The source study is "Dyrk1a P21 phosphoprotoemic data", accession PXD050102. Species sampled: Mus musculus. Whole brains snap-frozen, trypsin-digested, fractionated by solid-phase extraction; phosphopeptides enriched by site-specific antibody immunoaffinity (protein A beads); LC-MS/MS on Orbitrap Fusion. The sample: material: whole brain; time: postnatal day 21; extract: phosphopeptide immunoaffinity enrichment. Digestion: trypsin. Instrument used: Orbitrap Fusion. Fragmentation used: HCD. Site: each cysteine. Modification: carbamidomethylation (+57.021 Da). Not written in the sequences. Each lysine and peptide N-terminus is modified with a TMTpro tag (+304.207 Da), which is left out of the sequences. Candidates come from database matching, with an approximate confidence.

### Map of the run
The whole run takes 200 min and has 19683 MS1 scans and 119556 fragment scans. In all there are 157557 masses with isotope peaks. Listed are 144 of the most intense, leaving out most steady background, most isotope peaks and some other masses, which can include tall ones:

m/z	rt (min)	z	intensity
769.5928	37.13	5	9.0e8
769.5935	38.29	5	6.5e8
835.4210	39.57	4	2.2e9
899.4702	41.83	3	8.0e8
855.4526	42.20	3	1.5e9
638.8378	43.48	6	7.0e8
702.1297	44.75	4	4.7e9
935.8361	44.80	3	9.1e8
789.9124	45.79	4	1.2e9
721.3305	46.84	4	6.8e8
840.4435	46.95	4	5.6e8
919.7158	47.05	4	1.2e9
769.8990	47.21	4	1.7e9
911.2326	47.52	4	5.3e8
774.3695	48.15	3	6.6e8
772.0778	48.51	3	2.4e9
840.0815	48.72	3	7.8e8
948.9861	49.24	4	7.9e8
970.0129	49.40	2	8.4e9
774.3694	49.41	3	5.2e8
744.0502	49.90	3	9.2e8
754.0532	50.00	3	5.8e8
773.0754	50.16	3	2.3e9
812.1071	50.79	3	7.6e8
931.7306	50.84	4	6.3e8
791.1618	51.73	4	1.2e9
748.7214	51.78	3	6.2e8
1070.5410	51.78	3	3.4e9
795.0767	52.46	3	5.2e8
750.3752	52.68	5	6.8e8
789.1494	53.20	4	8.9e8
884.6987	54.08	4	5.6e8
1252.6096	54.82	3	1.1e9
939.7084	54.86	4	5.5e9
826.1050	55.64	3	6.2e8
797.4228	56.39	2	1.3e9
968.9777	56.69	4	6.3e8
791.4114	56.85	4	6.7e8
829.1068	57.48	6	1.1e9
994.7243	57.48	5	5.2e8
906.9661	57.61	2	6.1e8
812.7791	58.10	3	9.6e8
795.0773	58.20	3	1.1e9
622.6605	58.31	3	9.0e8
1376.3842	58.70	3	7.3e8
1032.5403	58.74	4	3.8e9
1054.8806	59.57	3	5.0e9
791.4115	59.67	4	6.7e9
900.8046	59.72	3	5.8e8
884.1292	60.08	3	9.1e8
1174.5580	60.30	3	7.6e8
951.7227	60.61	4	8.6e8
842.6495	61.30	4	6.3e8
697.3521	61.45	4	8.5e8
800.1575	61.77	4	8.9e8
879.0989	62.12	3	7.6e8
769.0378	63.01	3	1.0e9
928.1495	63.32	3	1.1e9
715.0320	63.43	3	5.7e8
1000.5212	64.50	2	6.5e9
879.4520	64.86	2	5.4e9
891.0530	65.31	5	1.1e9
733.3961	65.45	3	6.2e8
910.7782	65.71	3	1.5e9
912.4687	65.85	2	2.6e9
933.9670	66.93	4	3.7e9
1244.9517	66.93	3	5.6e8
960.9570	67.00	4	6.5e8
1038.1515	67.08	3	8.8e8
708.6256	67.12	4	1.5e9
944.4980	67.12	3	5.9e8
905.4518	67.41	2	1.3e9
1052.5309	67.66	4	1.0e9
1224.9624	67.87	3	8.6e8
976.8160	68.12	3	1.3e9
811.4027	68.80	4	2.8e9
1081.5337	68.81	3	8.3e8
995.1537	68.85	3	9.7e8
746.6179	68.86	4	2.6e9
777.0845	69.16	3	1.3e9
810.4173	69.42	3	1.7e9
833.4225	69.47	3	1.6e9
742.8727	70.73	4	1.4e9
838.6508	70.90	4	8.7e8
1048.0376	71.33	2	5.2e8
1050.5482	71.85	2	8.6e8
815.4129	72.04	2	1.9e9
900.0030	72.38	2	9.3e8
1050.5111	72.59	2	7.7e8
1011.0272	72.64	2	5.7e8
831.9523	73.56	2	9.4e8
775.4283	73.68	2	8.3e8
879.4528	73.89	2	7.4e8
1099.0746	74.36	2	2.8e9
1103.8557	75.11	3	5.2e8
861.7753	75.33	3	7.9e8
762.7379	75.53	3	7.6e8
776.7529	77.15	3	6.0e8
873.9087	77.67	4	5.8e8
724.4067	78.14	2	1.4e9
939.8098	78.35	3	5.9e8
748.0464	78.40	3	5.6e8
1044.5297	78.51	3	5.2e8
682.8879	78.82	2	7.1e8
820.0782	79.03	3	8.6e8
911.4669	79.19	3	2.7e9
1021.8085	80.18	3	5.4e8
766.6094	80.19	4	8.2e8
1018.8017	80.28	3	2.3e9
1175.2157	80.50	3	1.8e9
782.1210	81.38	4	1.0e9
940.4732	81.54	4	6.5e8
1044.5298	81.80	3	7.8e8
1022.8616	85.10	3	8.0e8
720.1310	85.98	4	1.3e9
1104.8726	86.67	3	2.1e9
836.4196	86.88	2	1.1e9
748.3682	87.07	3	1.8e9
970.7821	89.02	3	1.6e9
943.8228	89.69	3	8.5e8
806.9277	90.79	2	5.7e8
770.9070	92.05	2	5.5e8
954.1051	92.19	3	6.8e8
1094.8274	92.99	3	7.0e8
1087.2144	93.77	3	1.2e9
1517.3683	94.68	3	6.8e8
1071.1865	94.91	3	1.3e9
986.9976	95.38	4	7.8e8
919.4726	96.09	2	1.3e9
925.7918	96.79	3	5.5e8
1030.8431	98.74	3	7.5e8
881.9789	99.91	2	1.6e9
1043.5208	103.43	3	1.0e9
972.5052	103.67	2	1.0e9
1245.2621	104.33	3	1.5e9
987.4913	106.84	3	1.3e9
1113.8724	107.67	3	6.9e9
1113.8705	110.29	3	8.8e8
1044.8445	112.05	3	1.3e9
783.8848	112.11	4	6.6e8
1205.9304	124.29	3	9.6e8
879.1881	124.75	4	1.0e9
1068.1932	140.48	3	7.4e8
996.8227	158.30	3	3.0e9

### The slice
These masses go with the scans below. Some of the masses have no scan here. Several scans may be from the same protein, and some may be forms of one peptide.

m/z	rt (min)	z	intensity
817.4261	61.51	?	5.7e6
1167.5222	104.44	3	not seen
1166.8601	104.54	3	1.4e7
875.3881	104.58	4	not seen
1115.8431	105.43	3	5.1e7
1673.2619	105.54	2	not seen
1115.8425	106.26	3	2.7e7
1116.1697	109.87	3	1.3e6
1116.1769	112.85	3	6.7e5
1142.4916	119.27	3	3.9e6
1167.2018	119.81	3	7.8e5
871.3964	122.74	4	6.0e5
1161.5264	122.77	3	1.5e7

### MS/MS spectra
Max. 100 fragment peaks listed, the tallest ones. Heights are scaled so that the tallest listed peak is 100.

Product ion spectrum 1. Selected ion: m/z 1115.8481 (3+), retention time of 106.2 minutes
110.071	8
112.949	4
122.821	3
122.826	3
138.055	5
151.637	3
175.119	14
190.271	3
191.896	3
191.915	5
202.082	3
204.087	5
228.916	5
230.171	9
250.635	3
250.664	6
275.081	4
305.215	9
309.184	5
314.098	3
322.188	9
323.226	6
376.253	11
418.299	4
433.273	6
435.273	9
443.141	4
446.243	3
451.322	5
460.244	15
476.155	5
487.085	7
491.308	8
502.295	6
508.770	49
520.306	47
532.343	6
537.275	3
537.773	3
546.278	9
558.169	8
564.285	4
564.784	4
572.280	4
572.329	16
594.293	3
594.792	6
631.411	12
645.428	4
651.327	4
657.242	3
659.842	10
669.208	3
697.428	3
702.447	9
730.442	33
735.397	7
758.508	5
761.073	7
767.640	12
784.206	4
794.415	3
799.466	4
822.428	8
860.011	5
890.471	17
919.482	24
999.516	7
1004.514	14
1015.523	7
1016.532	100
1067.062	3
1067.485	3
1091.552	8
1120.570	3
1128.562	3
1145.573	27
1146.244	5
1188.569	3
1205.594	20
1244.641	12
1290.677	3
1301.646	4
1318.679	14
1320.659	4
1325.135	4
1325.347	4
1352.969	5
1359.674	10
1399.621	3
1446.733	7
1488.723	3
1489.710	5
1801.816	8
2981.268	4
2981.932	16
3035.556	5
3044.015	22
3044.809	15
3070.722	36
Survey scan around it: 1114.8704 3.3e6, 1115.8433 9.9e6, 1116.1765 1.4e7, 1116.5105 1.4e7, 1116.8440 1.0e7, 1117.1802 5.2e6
Interpreted peaks:
m/z 110.07: immonium H
m/z 175.12: y1
m/z 202.08: int NS
m/z 275.08: int CN
m/z 305.22: cleaved tag
m/z 322.19: y2
m/z 376.25: b1
m/z 433.27: b2
m/z 435.27: y3
m/z 460.24: y7++
m/z 476.16: int CNSN
m/z 502.30: b3-H2O
m/z 508.77: y8++
m/z 520.31: b3
m/z 564.29: y9-H2O++
m/z 564.78: y9-NH3++
m/z 572.33: y4
m/z 702.45: a5
m/z 730.44: b5
m/z 735.40: y5
m/z 822.43: y6
m/z 890.47: b6
m/z 919.48: y7
m/z 999.52: y8-NH3
m/z 1004.51: b7
m/z 1016.53: y8
m/z 1091.55: b8
m/z 1128.56: y9-NH3
m/z 1145.57: y9
m/z 1188.57: b9-NH3
m/z 1205.59: b9
m/z 1244.64: y10
m/z 1290.68: a10
m/z 1301.65: b10-NH3
m/z 1318.68: b10
m/z 1359.67: y11
m/z 1446.73: b11
m/z 1488.72: y12
m/z 1801.82: y15-H3PO4
Peptide call: AGSPLCNSNLQDS(ph)EEDVEPPSYHLFR
P(correct): 0.99
Source protein: Rho GTPase-activating protein 35 (Arhgap35, Q91YM2)

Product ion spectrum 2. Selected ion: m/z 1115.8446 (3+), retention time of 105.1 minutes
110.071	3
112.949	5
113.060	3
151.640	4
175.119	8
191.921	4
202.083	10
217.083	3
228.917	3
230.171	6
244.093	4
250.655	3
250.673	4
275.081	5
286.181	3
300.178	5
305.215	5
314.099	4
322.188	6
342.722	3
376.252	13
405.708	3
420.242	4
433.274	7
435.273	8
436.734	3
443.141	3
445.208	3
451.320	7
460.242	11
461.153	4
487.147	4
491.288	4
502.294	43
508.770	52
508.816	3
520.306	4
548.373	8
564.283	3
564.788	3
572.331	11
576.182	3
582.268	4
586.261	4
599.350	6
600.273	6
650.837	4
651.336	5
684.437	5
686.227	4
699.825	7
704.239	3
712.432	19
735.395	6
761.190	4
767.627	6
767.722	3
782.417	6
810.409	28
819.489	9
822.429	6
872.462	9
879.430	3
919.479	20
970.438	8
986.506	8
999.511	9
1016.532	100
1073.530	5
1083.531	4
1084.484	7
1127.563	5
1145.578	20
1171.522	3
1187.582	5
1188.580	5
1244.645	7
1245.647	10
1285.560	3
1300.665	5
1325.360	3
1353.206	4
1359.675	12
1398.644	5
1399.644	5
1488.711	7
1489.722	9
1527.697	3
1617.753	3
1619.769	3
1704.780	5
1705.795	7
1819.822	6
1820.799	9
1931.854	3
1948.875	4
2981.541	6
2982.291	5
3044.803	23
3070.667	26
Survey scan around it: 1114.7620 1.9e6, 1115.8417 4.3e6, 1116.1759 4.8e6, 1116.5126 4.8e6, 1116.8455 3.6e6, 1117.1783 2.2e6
The same precursor as scan 1. A modification may sit on another residue here, which would move the fragments between the two sites. Shared peaks include that scan's y7, y7++, y8, y8++, y9, y10, y11 and y12.
Interpreted peaks:
m/z 110.07: immonium H
m/z 175.12: y1
m/z 202.08: int NS
m/z 217.08: int SE
m/z 244.09: int QD
m/z 275.08: int CN
m/z 305.22: cleaved tag
m/z 322.19: y2
m/z 376.25: b1
m/z 433.27: b2
m/z 435.27: y3
m/z 445.21: int PPSY
m/z 460.24: y7++
m/z 461.15: int DSEE
m/z 502.29: b3-H3PO4
m/z 508.77: y8++
m/z 564.28: y9-H2O++
m/z 564.79: y9-H2O++ isotope
m/z 572.33: y4
m/z 582.27: int PPSYH
m/z 599.35: b4-H3PO4
m/z 600.27: b3
m/z 712.43: b5-H3PO4
m/z 735.40: y5
m/z 782.42: a5
m/z 810.41: b5
m/z 822.43: y6
m/z 872.46: b6-H3PO4
m/z 919.48: y7
m/z 970.44: b6
m/z 986.51: b7-H3PO4
m/z 999.51: y8-NH3
m/z 1016.53: y8
m/z 1073.53: b8-H3PO4
m/z 1084.48: b7
m/z 1127.56: y9-H2O
m/z 1145.58: y9
m/z 1171.52: b8
m/z 1187.58: b9-H3PO4
m/z 1188.58: b9-H3PO4 isotope
m/z 1244.65: y10
m/z 1245.65: y10 isotope
m/z 1285.56: b9
m/z 1300.67: b10-H3PO4
m/z 1359.68: y11
m/z 1398.64: b10
m/z 1399.64: b10 isotope
m/z 1488.71: y12
m/z 1489.72: y12 isotope
m/z 1617.75: y13
m/z 1704.78: y14
m/z 1705.80: y14 isotope
m/z 1819.82: y15
Peptide call: AGS(ph)PLCNSNLQDSEEDVEPPSYHLFR
P(correct): 0.99
Source protein: Rho GTPase-activating protein 35 (Arhgap35, Q91YM2)

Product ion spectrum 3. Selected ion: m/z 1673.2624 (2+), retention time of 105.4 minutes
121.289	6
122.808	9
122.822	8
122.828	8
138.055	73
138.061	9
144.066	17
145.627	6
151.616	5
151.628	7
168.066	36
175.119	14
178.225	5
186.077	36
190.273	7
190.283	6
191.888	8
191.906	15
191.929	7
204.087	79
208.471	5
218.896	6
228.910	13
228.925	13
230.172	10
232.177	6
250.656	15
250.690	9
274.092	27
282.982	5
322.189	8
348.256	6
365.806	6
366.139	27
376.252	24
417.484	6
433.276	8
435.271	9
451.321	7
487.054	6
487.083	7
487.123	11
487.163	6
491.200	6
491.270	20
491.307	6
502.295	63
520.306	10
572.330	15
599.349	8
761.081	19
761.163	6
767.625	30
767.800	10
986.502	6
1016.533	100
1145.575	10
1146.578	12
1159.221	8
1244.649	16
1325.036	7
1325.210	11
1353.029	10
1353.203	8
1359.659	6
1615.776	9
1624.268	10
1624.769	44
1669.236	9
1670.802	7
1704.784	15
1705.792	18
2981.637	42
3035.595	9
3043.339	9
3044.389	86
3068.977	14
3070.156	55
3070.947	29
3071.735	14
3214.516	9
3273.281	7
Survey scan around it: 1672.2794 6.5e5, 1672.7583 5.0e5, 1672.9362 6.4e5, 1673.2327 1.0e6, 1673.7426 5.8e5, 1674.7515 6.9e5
Same neutral mass as scan 2, at another charge and at about the same time. Recurring here: scan 2's y2, y3, y4, y8, y9, y10, y11 and y14.
Interpreted peaks:
m/z 175.12: y1
m/z 322.19: y2
m/z 348.26: a1
m/z 376.25: b1
m/z 433.28: b2
m/z 435.27: y3
m/z 502.30: b3-H3PO4
m/z 572.33: y4
m/z 599.35: b4-H3PO4
m/z 986.50: b7-H3PO4
m/z 1016.53: y8
m/z 1145.58: y9
m/z 1146.58: y9 isotope
m/z 1244.65: y10
m/z 1359.66: y11
m/z 1624.27: precursor-H3PO4++
m/z 1704.78: y14
m/z 1705.79: y14 isotope
Peptide call: AGS(ph)PLCNSNLQDSEEDVEPPSYHLFR
P(correct): 0.95
Source protein: Rho GTPase-activating protein 35 (Arhgap35, Q91YM2)

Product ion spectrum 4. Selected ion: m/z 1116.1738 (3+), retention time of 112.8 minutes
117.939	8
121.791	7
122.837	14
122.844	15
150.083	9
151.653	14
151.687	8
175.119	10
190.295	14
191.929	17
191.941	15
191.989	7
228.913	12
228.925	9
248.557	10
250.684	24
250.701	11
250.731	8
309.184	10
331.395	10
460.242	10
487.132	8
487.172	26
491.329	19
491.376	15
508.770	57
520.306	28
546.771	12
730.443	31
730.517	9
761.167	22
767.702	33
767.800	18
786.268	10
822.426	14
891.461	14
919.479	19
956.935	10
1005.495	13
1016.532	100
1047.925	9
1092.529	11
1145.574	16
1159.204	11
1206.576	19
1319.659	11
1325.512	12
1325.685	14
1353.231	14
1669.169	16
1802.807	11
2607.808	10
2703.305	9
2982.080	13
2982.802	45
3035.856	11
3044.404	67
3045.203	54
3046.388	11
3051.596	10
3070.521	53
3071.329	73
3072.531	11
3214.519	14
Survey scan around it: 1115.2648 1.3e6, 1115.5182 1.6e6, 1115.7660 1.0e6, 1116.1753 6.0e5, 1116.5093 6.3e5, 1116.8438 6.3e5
Compared with scan 1, this peptide measures about 0.98 Da heavier. The peaks in common include scan 1's b5, y1, y6, y7, y7++, y8, y8++ and y9. Shifted by that mass: that scan's b7 to 1005.50.
Interpreted peaks:
m/z 175.12: y1
m/z 460.24: y7++
m/z 508.77: y8++
m/z 520.31: b3
m/z 730.44: b5
m/z 822.43: y6
m/z 919.48: y7
m/z 1005.50: b7
m/z 1016.53: y8
m/z 1145.57: y9
Peptide call: AGSPLCN(deam)S(ph)NLQDSEEDVEPPSYHLFR
P(correct): 0.75
Other candidates: AGSPLCNS(ph)NLQDSEEDVEPPSYHLFR at M+1 (prob. 0.10)
A deamidated peptide is hard to tell from a heavier isotope of the unmodified one.
Source protein: Rho GTPase-activating protein 35 (Arhgap35, Q91YM2)

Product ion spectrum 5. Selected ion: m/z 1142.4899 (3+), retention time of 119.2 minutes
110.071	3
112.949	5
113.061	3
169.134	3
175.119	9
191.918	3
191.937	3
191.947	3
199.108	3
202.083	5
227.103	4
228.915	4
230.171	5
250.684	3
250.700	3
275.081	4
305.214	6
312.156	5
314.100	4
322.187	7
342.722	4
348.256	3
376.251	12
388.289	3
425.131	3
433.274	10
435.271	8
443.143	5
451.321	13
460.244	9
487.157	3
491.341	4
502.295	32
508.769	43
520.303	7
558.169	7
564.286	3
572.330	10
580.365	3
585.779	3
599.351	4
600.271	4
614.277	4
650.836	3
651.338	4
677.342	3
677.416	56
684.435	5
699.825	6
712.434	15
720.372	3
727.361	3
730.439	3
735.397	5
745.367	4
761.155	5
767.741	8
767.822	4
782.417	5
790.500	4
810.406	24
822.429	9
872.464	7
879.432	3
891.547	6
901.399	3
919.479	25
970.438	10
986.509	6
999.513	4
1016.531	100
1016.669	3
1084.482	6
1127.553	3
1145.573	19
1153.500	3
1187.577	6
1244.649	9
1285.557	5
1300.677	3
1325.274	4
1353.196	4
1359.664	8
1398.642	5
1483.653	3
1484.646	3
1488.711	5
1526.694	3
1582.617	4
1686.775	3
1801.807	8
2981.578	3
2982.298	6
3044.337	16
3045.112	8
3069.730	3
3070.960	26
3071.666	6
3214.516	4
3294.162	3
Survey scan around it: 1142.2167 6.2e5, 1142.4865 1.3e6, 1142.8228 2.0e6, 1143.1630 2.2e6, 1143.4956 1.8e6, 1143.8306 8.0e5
Compared with scan 1, the neutral mass is about 79.93 Da heavier. Shared peaks include that scan's y7, y7++, y8, y8++, y9, y10, y11 and y12.
Interpreted peaks:
m/z 110.07: immonium H
m/z 175.12: y1
m/z 199.11: int EP-CO
m/z 202.08: int NS
m/z 227.10: int EP
m/z 275.08: int CN
m/z 305.21: cleaved tag
m/z 322.19: y2
m/z 348.26: a1
m/z 376.25: b1
m/z 433.27: b2
m/z 435.27: y3
m/z 460.24: y7++
m/z 502.30: b3-H3PO4
m/z 508.77: y8++
m/z 564.29: y9-H2O++
m/z 572.33: y4
m/z 599.35: b4-H3PO4
m/z 600.27: b3
m/z 712.43: b5-H3PO4
m/z 735.40: y5
m/z 745.37: int PSYHLF
m/z 782.42: a5
m/z 810.41: b5
m/z 822.43: y6
m/z 872.46: b6-H3PO4
m/z 901.40: y15-H3PO4++
m/z 919.48: y7
m/z 970.44: b6
m/z 986.51: b7-H3PO4
m/z 999.51: y8-NH3
m/z 1016.53: y8
m/z 1084.48: b7
m/z 1145.57: y9
m/z 1153.50: b8-H2O
m/z 1187.58: b9-H3PO4
m/z 1244.65: y10
m/z 1285.56: b9
m/z 1359.66: y11
m/z 1398.64: b10
m/z 1488.71: y12
m/z 1526.69: b11
m/z 1686.78: y14-H3PO4
m/z 1801.81: y15-H3PO4
Peptide call: AGS(ph)PLCNSNLQDS(ph)EEDVEPPSYHLFR
P(correct): 0.99
Source protein: Rho GTPase-activating protein 35 (Arhgap35, Q91YM2)

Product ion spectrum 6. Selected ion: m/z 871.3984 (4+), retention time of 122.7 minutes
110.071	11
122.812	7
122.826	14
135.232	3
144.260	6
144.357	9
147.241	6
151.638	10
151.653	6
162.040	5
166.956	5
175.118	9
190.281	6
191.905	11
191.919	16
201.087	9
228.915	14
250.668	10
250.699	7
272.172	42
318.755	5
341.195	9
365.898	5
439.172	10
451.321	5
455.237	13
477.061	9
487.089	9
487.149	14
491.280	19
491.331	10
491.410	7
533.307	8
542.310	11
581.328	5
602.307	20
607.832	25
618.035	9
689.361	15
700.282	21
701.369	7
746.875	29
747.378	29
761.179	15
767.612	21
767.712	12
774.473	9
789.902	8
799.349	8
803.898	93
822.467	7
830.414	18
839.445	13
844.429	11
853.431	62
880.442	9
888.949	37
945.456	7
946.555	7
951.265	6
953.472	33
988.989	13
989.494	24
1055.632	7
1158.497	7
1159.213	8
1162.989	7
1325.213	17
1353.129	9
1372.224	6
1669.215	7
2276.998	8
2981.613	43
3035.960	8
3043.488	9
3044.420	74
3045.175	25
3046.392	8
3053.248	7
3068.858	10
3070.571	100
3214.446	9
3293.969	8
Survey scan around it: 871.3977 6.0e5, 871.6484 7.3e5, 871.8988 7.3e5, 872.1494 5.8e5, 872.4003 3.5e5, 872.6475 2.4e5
Interpreted peaks:
m/z 110.07: immonium H
m/z 175.12: y1
m/z 201.09: int EA
m/z 272.17: y2
m/z 341.20: y3-H3PO4
m/z 439.17: y3
m/z 455.24: y4-H3PO4
m/z 533.31: b7-H2O++
m/z 542.31: b7++
m/z 602.31: y5-H3PO4
m/z 607.83: b8++
m/z 689.36: b9++
m/z 700.28: y5
m/z 701.37: y6-H3PO4
m/z 746.88: b10++
m/z 747.38: b10++ isotope
m/z 774.47: b4
m/z 799.35: y6
m/z 803.90: b11++
m/z 830.41: y7-H3PO4
m/z 844.43: b12-H2O++
m/z 853.43: b12++
m/z 880.44: b13-NH3++
m/z 888.95: b13++
m/z 946.56: b6
m/z 953.47: b14++
m/z 988.99: b15++
m/z 989.49: b15++ isotope
m/z 3044.42: b24
Peptide call: NIIEATHMYDNVAEACSTTEEVFNS(ph)PR
P(correct): 0.99
Source protein: Rho GTPase-activating protein 35 (Arhgap35, Q91YM2)

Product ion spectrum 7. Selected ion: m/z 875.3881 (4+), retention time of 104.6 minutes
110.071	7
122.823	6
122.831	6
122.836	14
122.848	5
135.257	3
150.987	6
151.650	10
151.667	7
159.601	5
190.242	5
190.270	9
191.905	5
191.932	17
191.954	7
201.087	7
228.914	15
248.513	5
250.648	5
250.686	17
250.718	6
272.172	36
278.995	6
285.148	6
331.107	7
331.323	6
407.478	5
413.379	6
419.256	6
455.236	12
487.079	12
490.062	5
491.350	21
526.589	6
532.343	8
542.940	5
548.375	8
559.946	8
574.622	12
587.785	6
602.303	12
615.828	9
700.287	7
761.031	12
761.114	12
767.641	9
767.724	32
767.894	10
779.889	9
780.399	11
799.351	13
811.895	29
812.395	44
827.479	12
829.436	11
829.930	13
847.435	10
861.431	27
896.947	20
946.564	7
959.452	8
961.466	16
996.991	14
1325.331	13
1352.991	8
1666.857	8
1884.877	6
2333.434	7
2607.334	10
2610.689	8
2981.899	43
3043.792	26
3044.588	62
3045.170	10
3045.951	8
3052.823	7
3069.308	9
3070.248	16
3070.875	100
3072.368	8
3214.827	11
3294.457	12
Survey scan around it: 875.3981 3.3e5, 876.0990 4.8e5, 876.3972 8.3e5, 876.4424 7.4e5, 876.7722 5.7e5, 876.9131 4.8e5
Against scan 6, the neutral mass is about 15.96 Da heavier. Recurring here: scan 6's b6, y2, y5 and y6. Moved by the same mass, divided by the ion's charge: that scan's b11++ to 811.90, b13++ to 896.95, b14++ to 961.47, b15++ to 996.99.
Interpreted peaks:
m/z 110.07: immonium H
m/z 272.17: y2
m/z 419.26: b1
m/z 455.24: y4-H3PO4
m/z 532.34: b2
m/z 602.30: y5-H3PO4
m/z 615.83: b8++
m/z 700.29: y5
m/z 799.35: y6
m/z 811.90: b11++
m/z 812.40: b11++ isotope
m/z 861.43: b12++
m/z 896.95: b13++
m/z 946.56: b6
m/z 959.45: y8-H3PO4
m/z 961.47: b14++
m/z 996.99: b15++
Peptide call: NIIEATHM(ox)YDNVAEACSTTEEVFNS(ph)PR
P(correct): 0.99
Source protein: Rho GTPase-activating protein 35 (Arhgap35, Q91YM2)

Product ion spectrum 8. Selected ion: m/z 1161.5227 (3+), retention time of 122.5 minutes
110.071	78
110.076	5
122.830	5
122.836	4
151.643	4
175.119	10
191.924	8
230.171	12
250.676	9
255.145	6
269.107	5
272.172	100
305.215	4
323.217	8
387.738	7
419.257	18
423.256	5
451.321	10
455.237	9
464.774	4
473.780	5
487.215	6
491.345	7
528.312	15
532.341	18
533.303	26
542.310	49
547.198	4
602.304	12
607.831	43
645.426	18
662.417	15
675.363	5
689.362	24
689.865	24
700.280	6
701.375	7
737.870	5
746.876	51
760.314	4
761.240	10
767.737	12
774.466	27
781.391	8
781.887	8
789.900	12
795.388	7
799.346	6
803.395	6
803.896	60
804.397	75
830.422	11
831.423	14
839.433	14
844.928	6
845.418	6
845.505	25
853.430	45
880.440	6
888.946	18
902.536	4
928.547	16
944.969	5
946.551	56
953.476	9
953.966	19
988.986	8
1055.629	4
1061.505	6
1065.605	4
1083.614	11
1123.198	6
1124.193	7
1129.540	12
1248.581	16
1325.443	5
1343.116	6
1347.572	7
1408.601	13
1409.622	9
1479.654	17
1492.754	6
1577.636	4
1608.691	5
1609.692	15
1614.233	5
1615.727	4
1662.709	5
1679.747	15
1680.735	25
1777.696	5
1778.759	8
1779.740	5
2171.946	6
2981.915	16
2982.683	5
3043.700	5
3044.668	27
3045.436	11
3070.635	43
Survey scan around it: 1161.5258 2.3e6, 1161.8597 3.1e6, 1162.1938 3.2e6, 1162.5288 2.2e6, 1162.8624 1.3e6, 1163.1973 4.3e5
Same neutral mass as scan 6, at another charge and at about the same time. The peaks in common include scan 6's b12++, b13++, b14++, b15++, y1, y2, y5 and y6.
Interpreted peaks:
m/z 110.07: immonium H
m/z 175.12: y1
m/z 255.15: y2-NH3
m/z 269.11: int HM
m/z 272.17: y2
m/z 305.22: cleaved tag
m/z 419.26: b1
m/z 455.24: y4-H3PO4
m/z 532.34: b2
m/z 533.30: b7-H2O++
m/z 542.31: b7++
m/z 547.20: int HMYD
m/z 602.30: y5-H3PO4
m/z 607.83: b8++
m/z 645.43: b3
m/z 689.36: b9++
m/z 689.87: b9++ isotope
m/z 700.28: y5
m/z 701.38: y6-H3PO4
m/z 737.87: b10-H2O++
m/z 746.88: b10++
m/z 774.47: b4
m/z 795.39: b11-NH3++
m/z 799.35: y6
m/z 803.90: b11++
m/z 804.40: b11++ isotope
m/z 830.42: y7-H3PO4
m/z 845.51: b5
m/z 853.43: b12++
m/z 880.44: b13-NH3++
m/z 888.95: b13++
m/z 928.55: b6-H2O
m/z 946.55: b6
m/z 953.48: b14++
m/z 988.99: b15++
m/z 1065.61: b7-H2O
m/z 1083.61: b7
m/z 1248.58: y11-H3PO4
m/z 1479.65: y13-H3PO4
m/z 1492.75: b10
m/z 1577.64: y13
m/z 1608.69: y14-H3PO4
m/z 1679.75: y15-H3PO4
m/z 1777.70: y15
Peptide call: NIIEATHMYDNVAEACSTTEEVFNS(ph)PR
P(correct): 0.99
Source protein: Rho GTPase-activating protein 35 (Arhgap35, Q91YM2)

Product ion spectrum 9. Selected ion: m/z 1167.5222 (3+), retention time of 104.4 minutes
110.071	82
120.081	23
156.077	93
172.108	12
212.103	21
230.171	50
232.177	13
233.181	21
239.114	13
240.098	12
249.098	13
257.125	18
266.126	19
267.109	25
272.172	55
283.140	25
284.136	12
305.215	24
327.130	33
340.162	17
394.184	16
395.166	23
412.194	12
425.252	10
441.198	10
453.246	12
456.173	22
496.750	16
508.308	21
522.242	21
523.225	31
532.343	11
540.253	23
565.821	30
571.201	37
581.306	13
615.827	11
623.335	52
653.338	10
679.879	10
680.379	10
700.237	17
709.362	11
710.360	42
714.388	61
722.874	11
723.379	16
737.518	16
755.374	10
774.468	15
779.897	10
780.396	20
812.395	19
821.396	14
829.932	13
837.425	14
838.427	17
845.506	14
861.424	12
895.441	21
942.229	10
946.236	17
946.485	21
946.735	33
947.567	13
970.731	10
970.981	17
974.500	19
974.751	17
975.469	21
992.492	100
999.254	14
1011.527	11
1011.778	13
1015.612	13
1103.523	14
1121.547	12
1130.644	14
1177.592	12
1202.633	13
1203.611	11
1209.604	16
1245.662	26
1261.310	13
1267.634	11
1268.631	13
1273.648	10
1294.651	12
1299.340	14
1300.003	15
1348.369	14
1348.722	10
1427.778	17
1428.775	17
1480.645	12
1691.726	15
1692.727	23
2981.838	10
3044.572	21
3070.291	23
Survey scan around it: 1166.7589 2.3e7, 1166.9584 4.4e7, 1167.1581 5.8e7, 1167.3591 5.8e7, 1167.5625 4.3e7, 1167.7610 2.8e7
Interpreted peaks: none made
Peptide call: no confident match

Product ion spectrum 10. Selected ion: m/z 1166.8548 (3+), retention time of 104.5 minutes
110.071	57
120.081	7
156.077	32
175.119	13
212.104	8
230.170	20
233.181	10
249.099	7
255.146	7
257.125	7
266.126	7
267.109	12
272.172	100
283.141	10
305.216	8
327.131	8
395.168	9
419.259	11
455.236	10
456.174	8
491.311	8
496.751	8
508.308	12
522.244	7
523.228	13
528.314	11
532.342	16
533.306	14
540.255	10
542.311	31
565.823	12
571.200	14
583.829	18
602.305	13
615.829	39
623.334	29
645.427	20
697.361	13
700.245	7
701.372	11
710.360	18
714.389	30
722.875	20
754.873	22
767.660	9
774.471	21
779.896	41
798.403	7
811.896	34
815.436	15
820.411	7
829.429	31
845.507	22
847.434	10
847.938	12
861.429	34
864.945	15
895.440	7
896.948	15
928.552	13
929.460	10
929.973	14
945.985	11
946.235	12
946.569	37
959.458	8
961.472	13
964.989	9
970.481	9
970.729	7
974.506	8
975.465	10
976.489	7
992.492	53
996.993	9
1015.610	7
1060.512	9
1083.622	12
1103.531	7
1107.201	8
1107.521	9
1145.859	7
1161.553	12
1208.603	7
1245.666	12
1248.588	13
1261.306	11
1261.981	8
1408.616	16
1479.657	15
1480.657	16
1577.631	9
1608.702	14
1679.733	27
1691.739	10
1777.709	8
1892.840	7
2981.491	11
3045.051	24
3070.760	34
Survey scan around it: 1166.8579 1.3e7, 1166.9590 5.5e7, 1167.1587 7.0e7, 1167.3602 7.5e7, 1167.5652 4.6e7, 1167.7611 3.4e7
Same neutral mass as scan 7, in a different charge state and at about the same time. The peaks in common include that scan's b2, b8++, b11++, b12++, b13++, b14++, b15++ and y2.
Interpreted peaks:
m/z 110.07: immonium H
m/z 120.08: immonium F
m/z 175.12: y1
m/z 255.15: y2-NH3
m/z 272.17: y2
m/z 305.22: cleaved tag
m/z 419.26: b1
m/z 455.24: y4-H3PO4
m/z 532.34: b2
m/z 533.31: b7-H2O++
m/z 542.31: b7++
m/z 602.31: y5-H3PO4
m/z 615.83: b8++
m/z 645.43: b3
m/z 697.36: b9++
m/z 701.37: y6-H3PO4
m/z 754.87: b10++
m/z 774.47: b4
m/z 811.90: b11++
m/z 845.51: b5
m/z 861.43: b12++
m/z 896.95: b13++
m/z 928.55: b6-H2O
m/z 959.46: y8-H3PO4
m/z 961.47: b14++
m/z 996.99: b15++
m/z 1060.51: y9-H3PO4
m/z 1083.62: b7
m/z 1161.55: y10-H3PO4
m/z 1248.59: y11-H3PO4
m/z 1408.62: y12-H3PO4
m/z 1479.66: y13-H3PO4
m/z 1480.66: y13-H3PO4 isotope
m/z 1577.63: y13
m/z 1608.70: y14-H3PO4
m/z 1679.73: y15-H3PO4
m/z 1777.71: y15
m/z 1892.84: y17-H3PO4
Peptide call: NIIEATHM(ox)YDNVAEACSTTEEVFNS(ph)PR
P(correct): 0.99
Source protein: Rho GTPase-activating protein 35 (Arhgap35, Q91YM2)

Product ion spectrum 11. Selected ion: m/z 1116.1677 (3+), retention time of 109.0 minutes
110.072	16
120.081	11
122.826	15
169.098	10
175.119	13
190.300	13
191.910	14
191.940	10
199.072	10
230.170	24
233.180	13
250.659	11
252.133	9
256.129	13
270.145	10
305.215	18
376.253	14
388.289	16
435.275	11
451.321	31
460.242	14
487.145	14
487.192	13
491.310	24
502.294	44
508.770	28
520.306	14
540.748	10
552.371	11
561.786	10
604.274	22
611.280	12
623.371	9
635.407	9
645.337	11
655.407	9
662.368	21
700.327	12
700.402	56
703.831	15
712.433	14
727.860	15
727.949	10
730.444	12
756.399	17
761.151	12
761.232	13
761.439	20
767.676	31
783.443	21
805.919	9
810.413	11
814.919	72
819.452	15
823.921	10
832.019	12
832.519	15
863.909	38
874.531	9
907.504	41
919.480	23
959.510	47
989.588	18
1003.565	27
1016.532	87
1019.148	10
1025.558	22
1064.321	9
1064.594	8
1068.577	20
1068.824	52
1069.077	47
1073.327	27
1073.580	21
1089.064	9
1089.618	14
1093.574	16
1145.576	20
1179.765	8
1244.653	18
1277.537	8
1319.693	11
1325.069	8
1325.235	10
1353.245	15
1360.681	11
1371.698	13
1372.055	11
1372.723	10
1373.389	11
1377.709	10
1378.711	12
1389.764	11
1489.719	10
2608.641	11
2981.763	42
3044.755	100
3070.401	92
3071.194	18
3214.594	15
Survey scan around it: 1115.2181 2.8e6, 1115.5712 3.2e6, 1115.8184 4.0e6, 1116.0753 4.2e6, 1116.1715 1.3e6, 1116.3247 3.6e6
Interpreted peaks:
m/z 110.07: immonium H
m/z 120.08: immonium F
m/z 175.12: y1
m/z 305.22: cleaved tag
m/z 376.25: b1
m/z 435.28: y3
m/z 460.24: y7++
m/z 502.29: b3-H3PO4
m/z 508.77: y8++
m/z 712.43: b5-H3PO4
m/z 810.41: b5
m/z 919.48: y7
m/z 1016.53: y8
m/z 1145.58: y9
m/z 1244.65: y10
Peptide call: AGS(ph)PLCNSNLQDSEEDVEPPSYHLFR at M+1
P(correct): 0.30
Other candidates: AGSPLCN(deam)S(ph)NLQDSEEDVEPPSYHLFR (prob. 0.25); AGSPLCNS(ph)N(deam)LQDSEEDVEPPSYHLFR (prob. 0.15); AGSPLCNS(ph)NLQDSEEDVEPPSYHLFR at M+1 (prob. 0.10)
Source protein: Rho GTPase-activating protein 35 (Arhgap35, Q91YM2)

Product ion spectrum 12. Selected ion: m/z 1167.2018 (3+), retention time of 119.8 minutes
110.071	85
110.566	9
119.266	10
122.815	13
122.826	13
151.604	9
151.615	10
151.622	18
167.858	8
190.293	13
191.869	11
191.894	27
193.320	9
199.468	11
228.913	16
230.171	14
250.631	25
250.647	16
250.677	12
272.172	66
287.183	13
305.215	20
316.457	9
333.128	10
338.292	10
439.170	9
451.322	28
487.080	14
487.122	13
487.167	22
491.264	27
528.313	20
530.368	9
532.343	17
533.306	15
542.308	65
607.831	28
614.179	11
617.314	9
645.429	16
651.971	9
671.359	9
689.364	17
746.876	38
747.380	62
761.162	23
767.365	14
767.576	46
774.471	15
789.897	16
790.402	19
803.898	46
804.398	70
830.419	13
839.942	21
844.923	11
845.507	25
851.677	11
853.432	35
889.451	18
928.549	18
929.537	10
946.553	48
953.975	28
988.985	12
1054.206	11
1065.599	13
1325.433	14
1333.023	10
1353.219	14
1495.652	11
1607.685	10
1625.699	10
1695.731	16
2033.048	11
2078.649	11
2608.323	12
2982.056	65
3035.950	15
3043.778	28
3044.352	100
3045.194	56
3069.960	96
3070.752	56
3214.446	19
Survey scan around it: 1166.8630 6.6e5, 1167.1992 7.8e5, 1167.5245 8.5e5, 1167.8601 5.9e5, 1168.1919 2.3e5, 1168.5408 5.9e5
Interpreted peaks:
m/z 110.07: immonium H
m/z 305.22: cleaved tag
m/z 532.34: b2
m/z 533.31: b7-H2O++
m/z 542.31: b7++
m/z 607.83: b8++
m/z 645.43: b3
m/z 689.36: b9++
m/z 746.88: b10++
m/z 747.38: b10++ isotope
m/z 774.47: b4
m/z 803.90: b11++
m/z 804.40: b11++ isotope
m/z 844.92: b12-NH3++
m/z 845.51: b5
m/z 853.43: b12++
m/z 928.55: b6-H2O
m/z 946.55: b6
m/z 988.99: b15++
m/z 1065.60: b7-H2O
m/z 1495.65: y13-H3PO4
m/z 1695.73: y15-H3PO4
Peptide call: NIIEATHMYDNVAEACSTTEEVFNS(ph)P(ox)R at M+1
P(correct): 0.95
Source protein: Rho GTPase-activating protein 35 (Arhgap35, Q91YM2)

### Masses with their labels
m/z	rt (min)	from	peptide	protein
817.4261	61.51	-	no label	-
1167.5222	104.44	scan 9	no label	-
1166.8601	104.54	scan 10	NIIEATHM(ox)YDNVAEACSTTEEVFNS(ph)PR	Arhgap35
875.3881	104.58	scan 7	NIIEATHM(ox)YDNVAEACSTTEEVFNS(ph)PR	Arhgap35
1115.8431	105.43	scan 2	AGS(ph)PLCNSNLQDSEEDVEPPSYHLFR	Arhgap35
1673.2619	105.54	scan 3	AGS(ph)PLCNSNLQDSEEDVEPPSYHLFR	Arhgap35
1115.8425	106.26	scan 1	AGSPLCNSNLQDS(ph)EEDVEPPSYHLFR	Arhgap35
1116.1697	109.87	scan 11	AGS(ph)PLCNSNLQDSEEDVEPPSYHLFR at M+1 (modification uncertain)	Arhgap35
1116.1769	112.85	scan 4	AGSPLCN(deam)S(ph)NLQDSEEDVEPPSYHLFR (uncertain)	Arhgap35
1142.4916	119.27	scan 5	AGS(ph)PLCNSNLQDS(ph)EEDVEPPSYHLFR	Arhgap35
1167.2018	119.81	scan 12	NIIEATHMYDNVAEACSTTEEVFNS(ph)P(ox)R at M+1	Arhgap35
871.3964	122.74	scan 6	NIIEATHMYDNVAEACSTTEEVFNS(ph)PR	Arhgap35
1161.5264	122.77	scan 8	NIIEATHMYDNVAEACSTTEEVFNS(ph)PR	Arhgap35

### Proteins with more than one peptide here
- Scans 1, 2, 3, 4, 5, 6, 7, 8, 10, 11 and 12: 2 peptides of Rho GTPase-activating protein 35 (Arhgap35, Q91YM2). These scans cover residues 946-998 of its 1499 residues.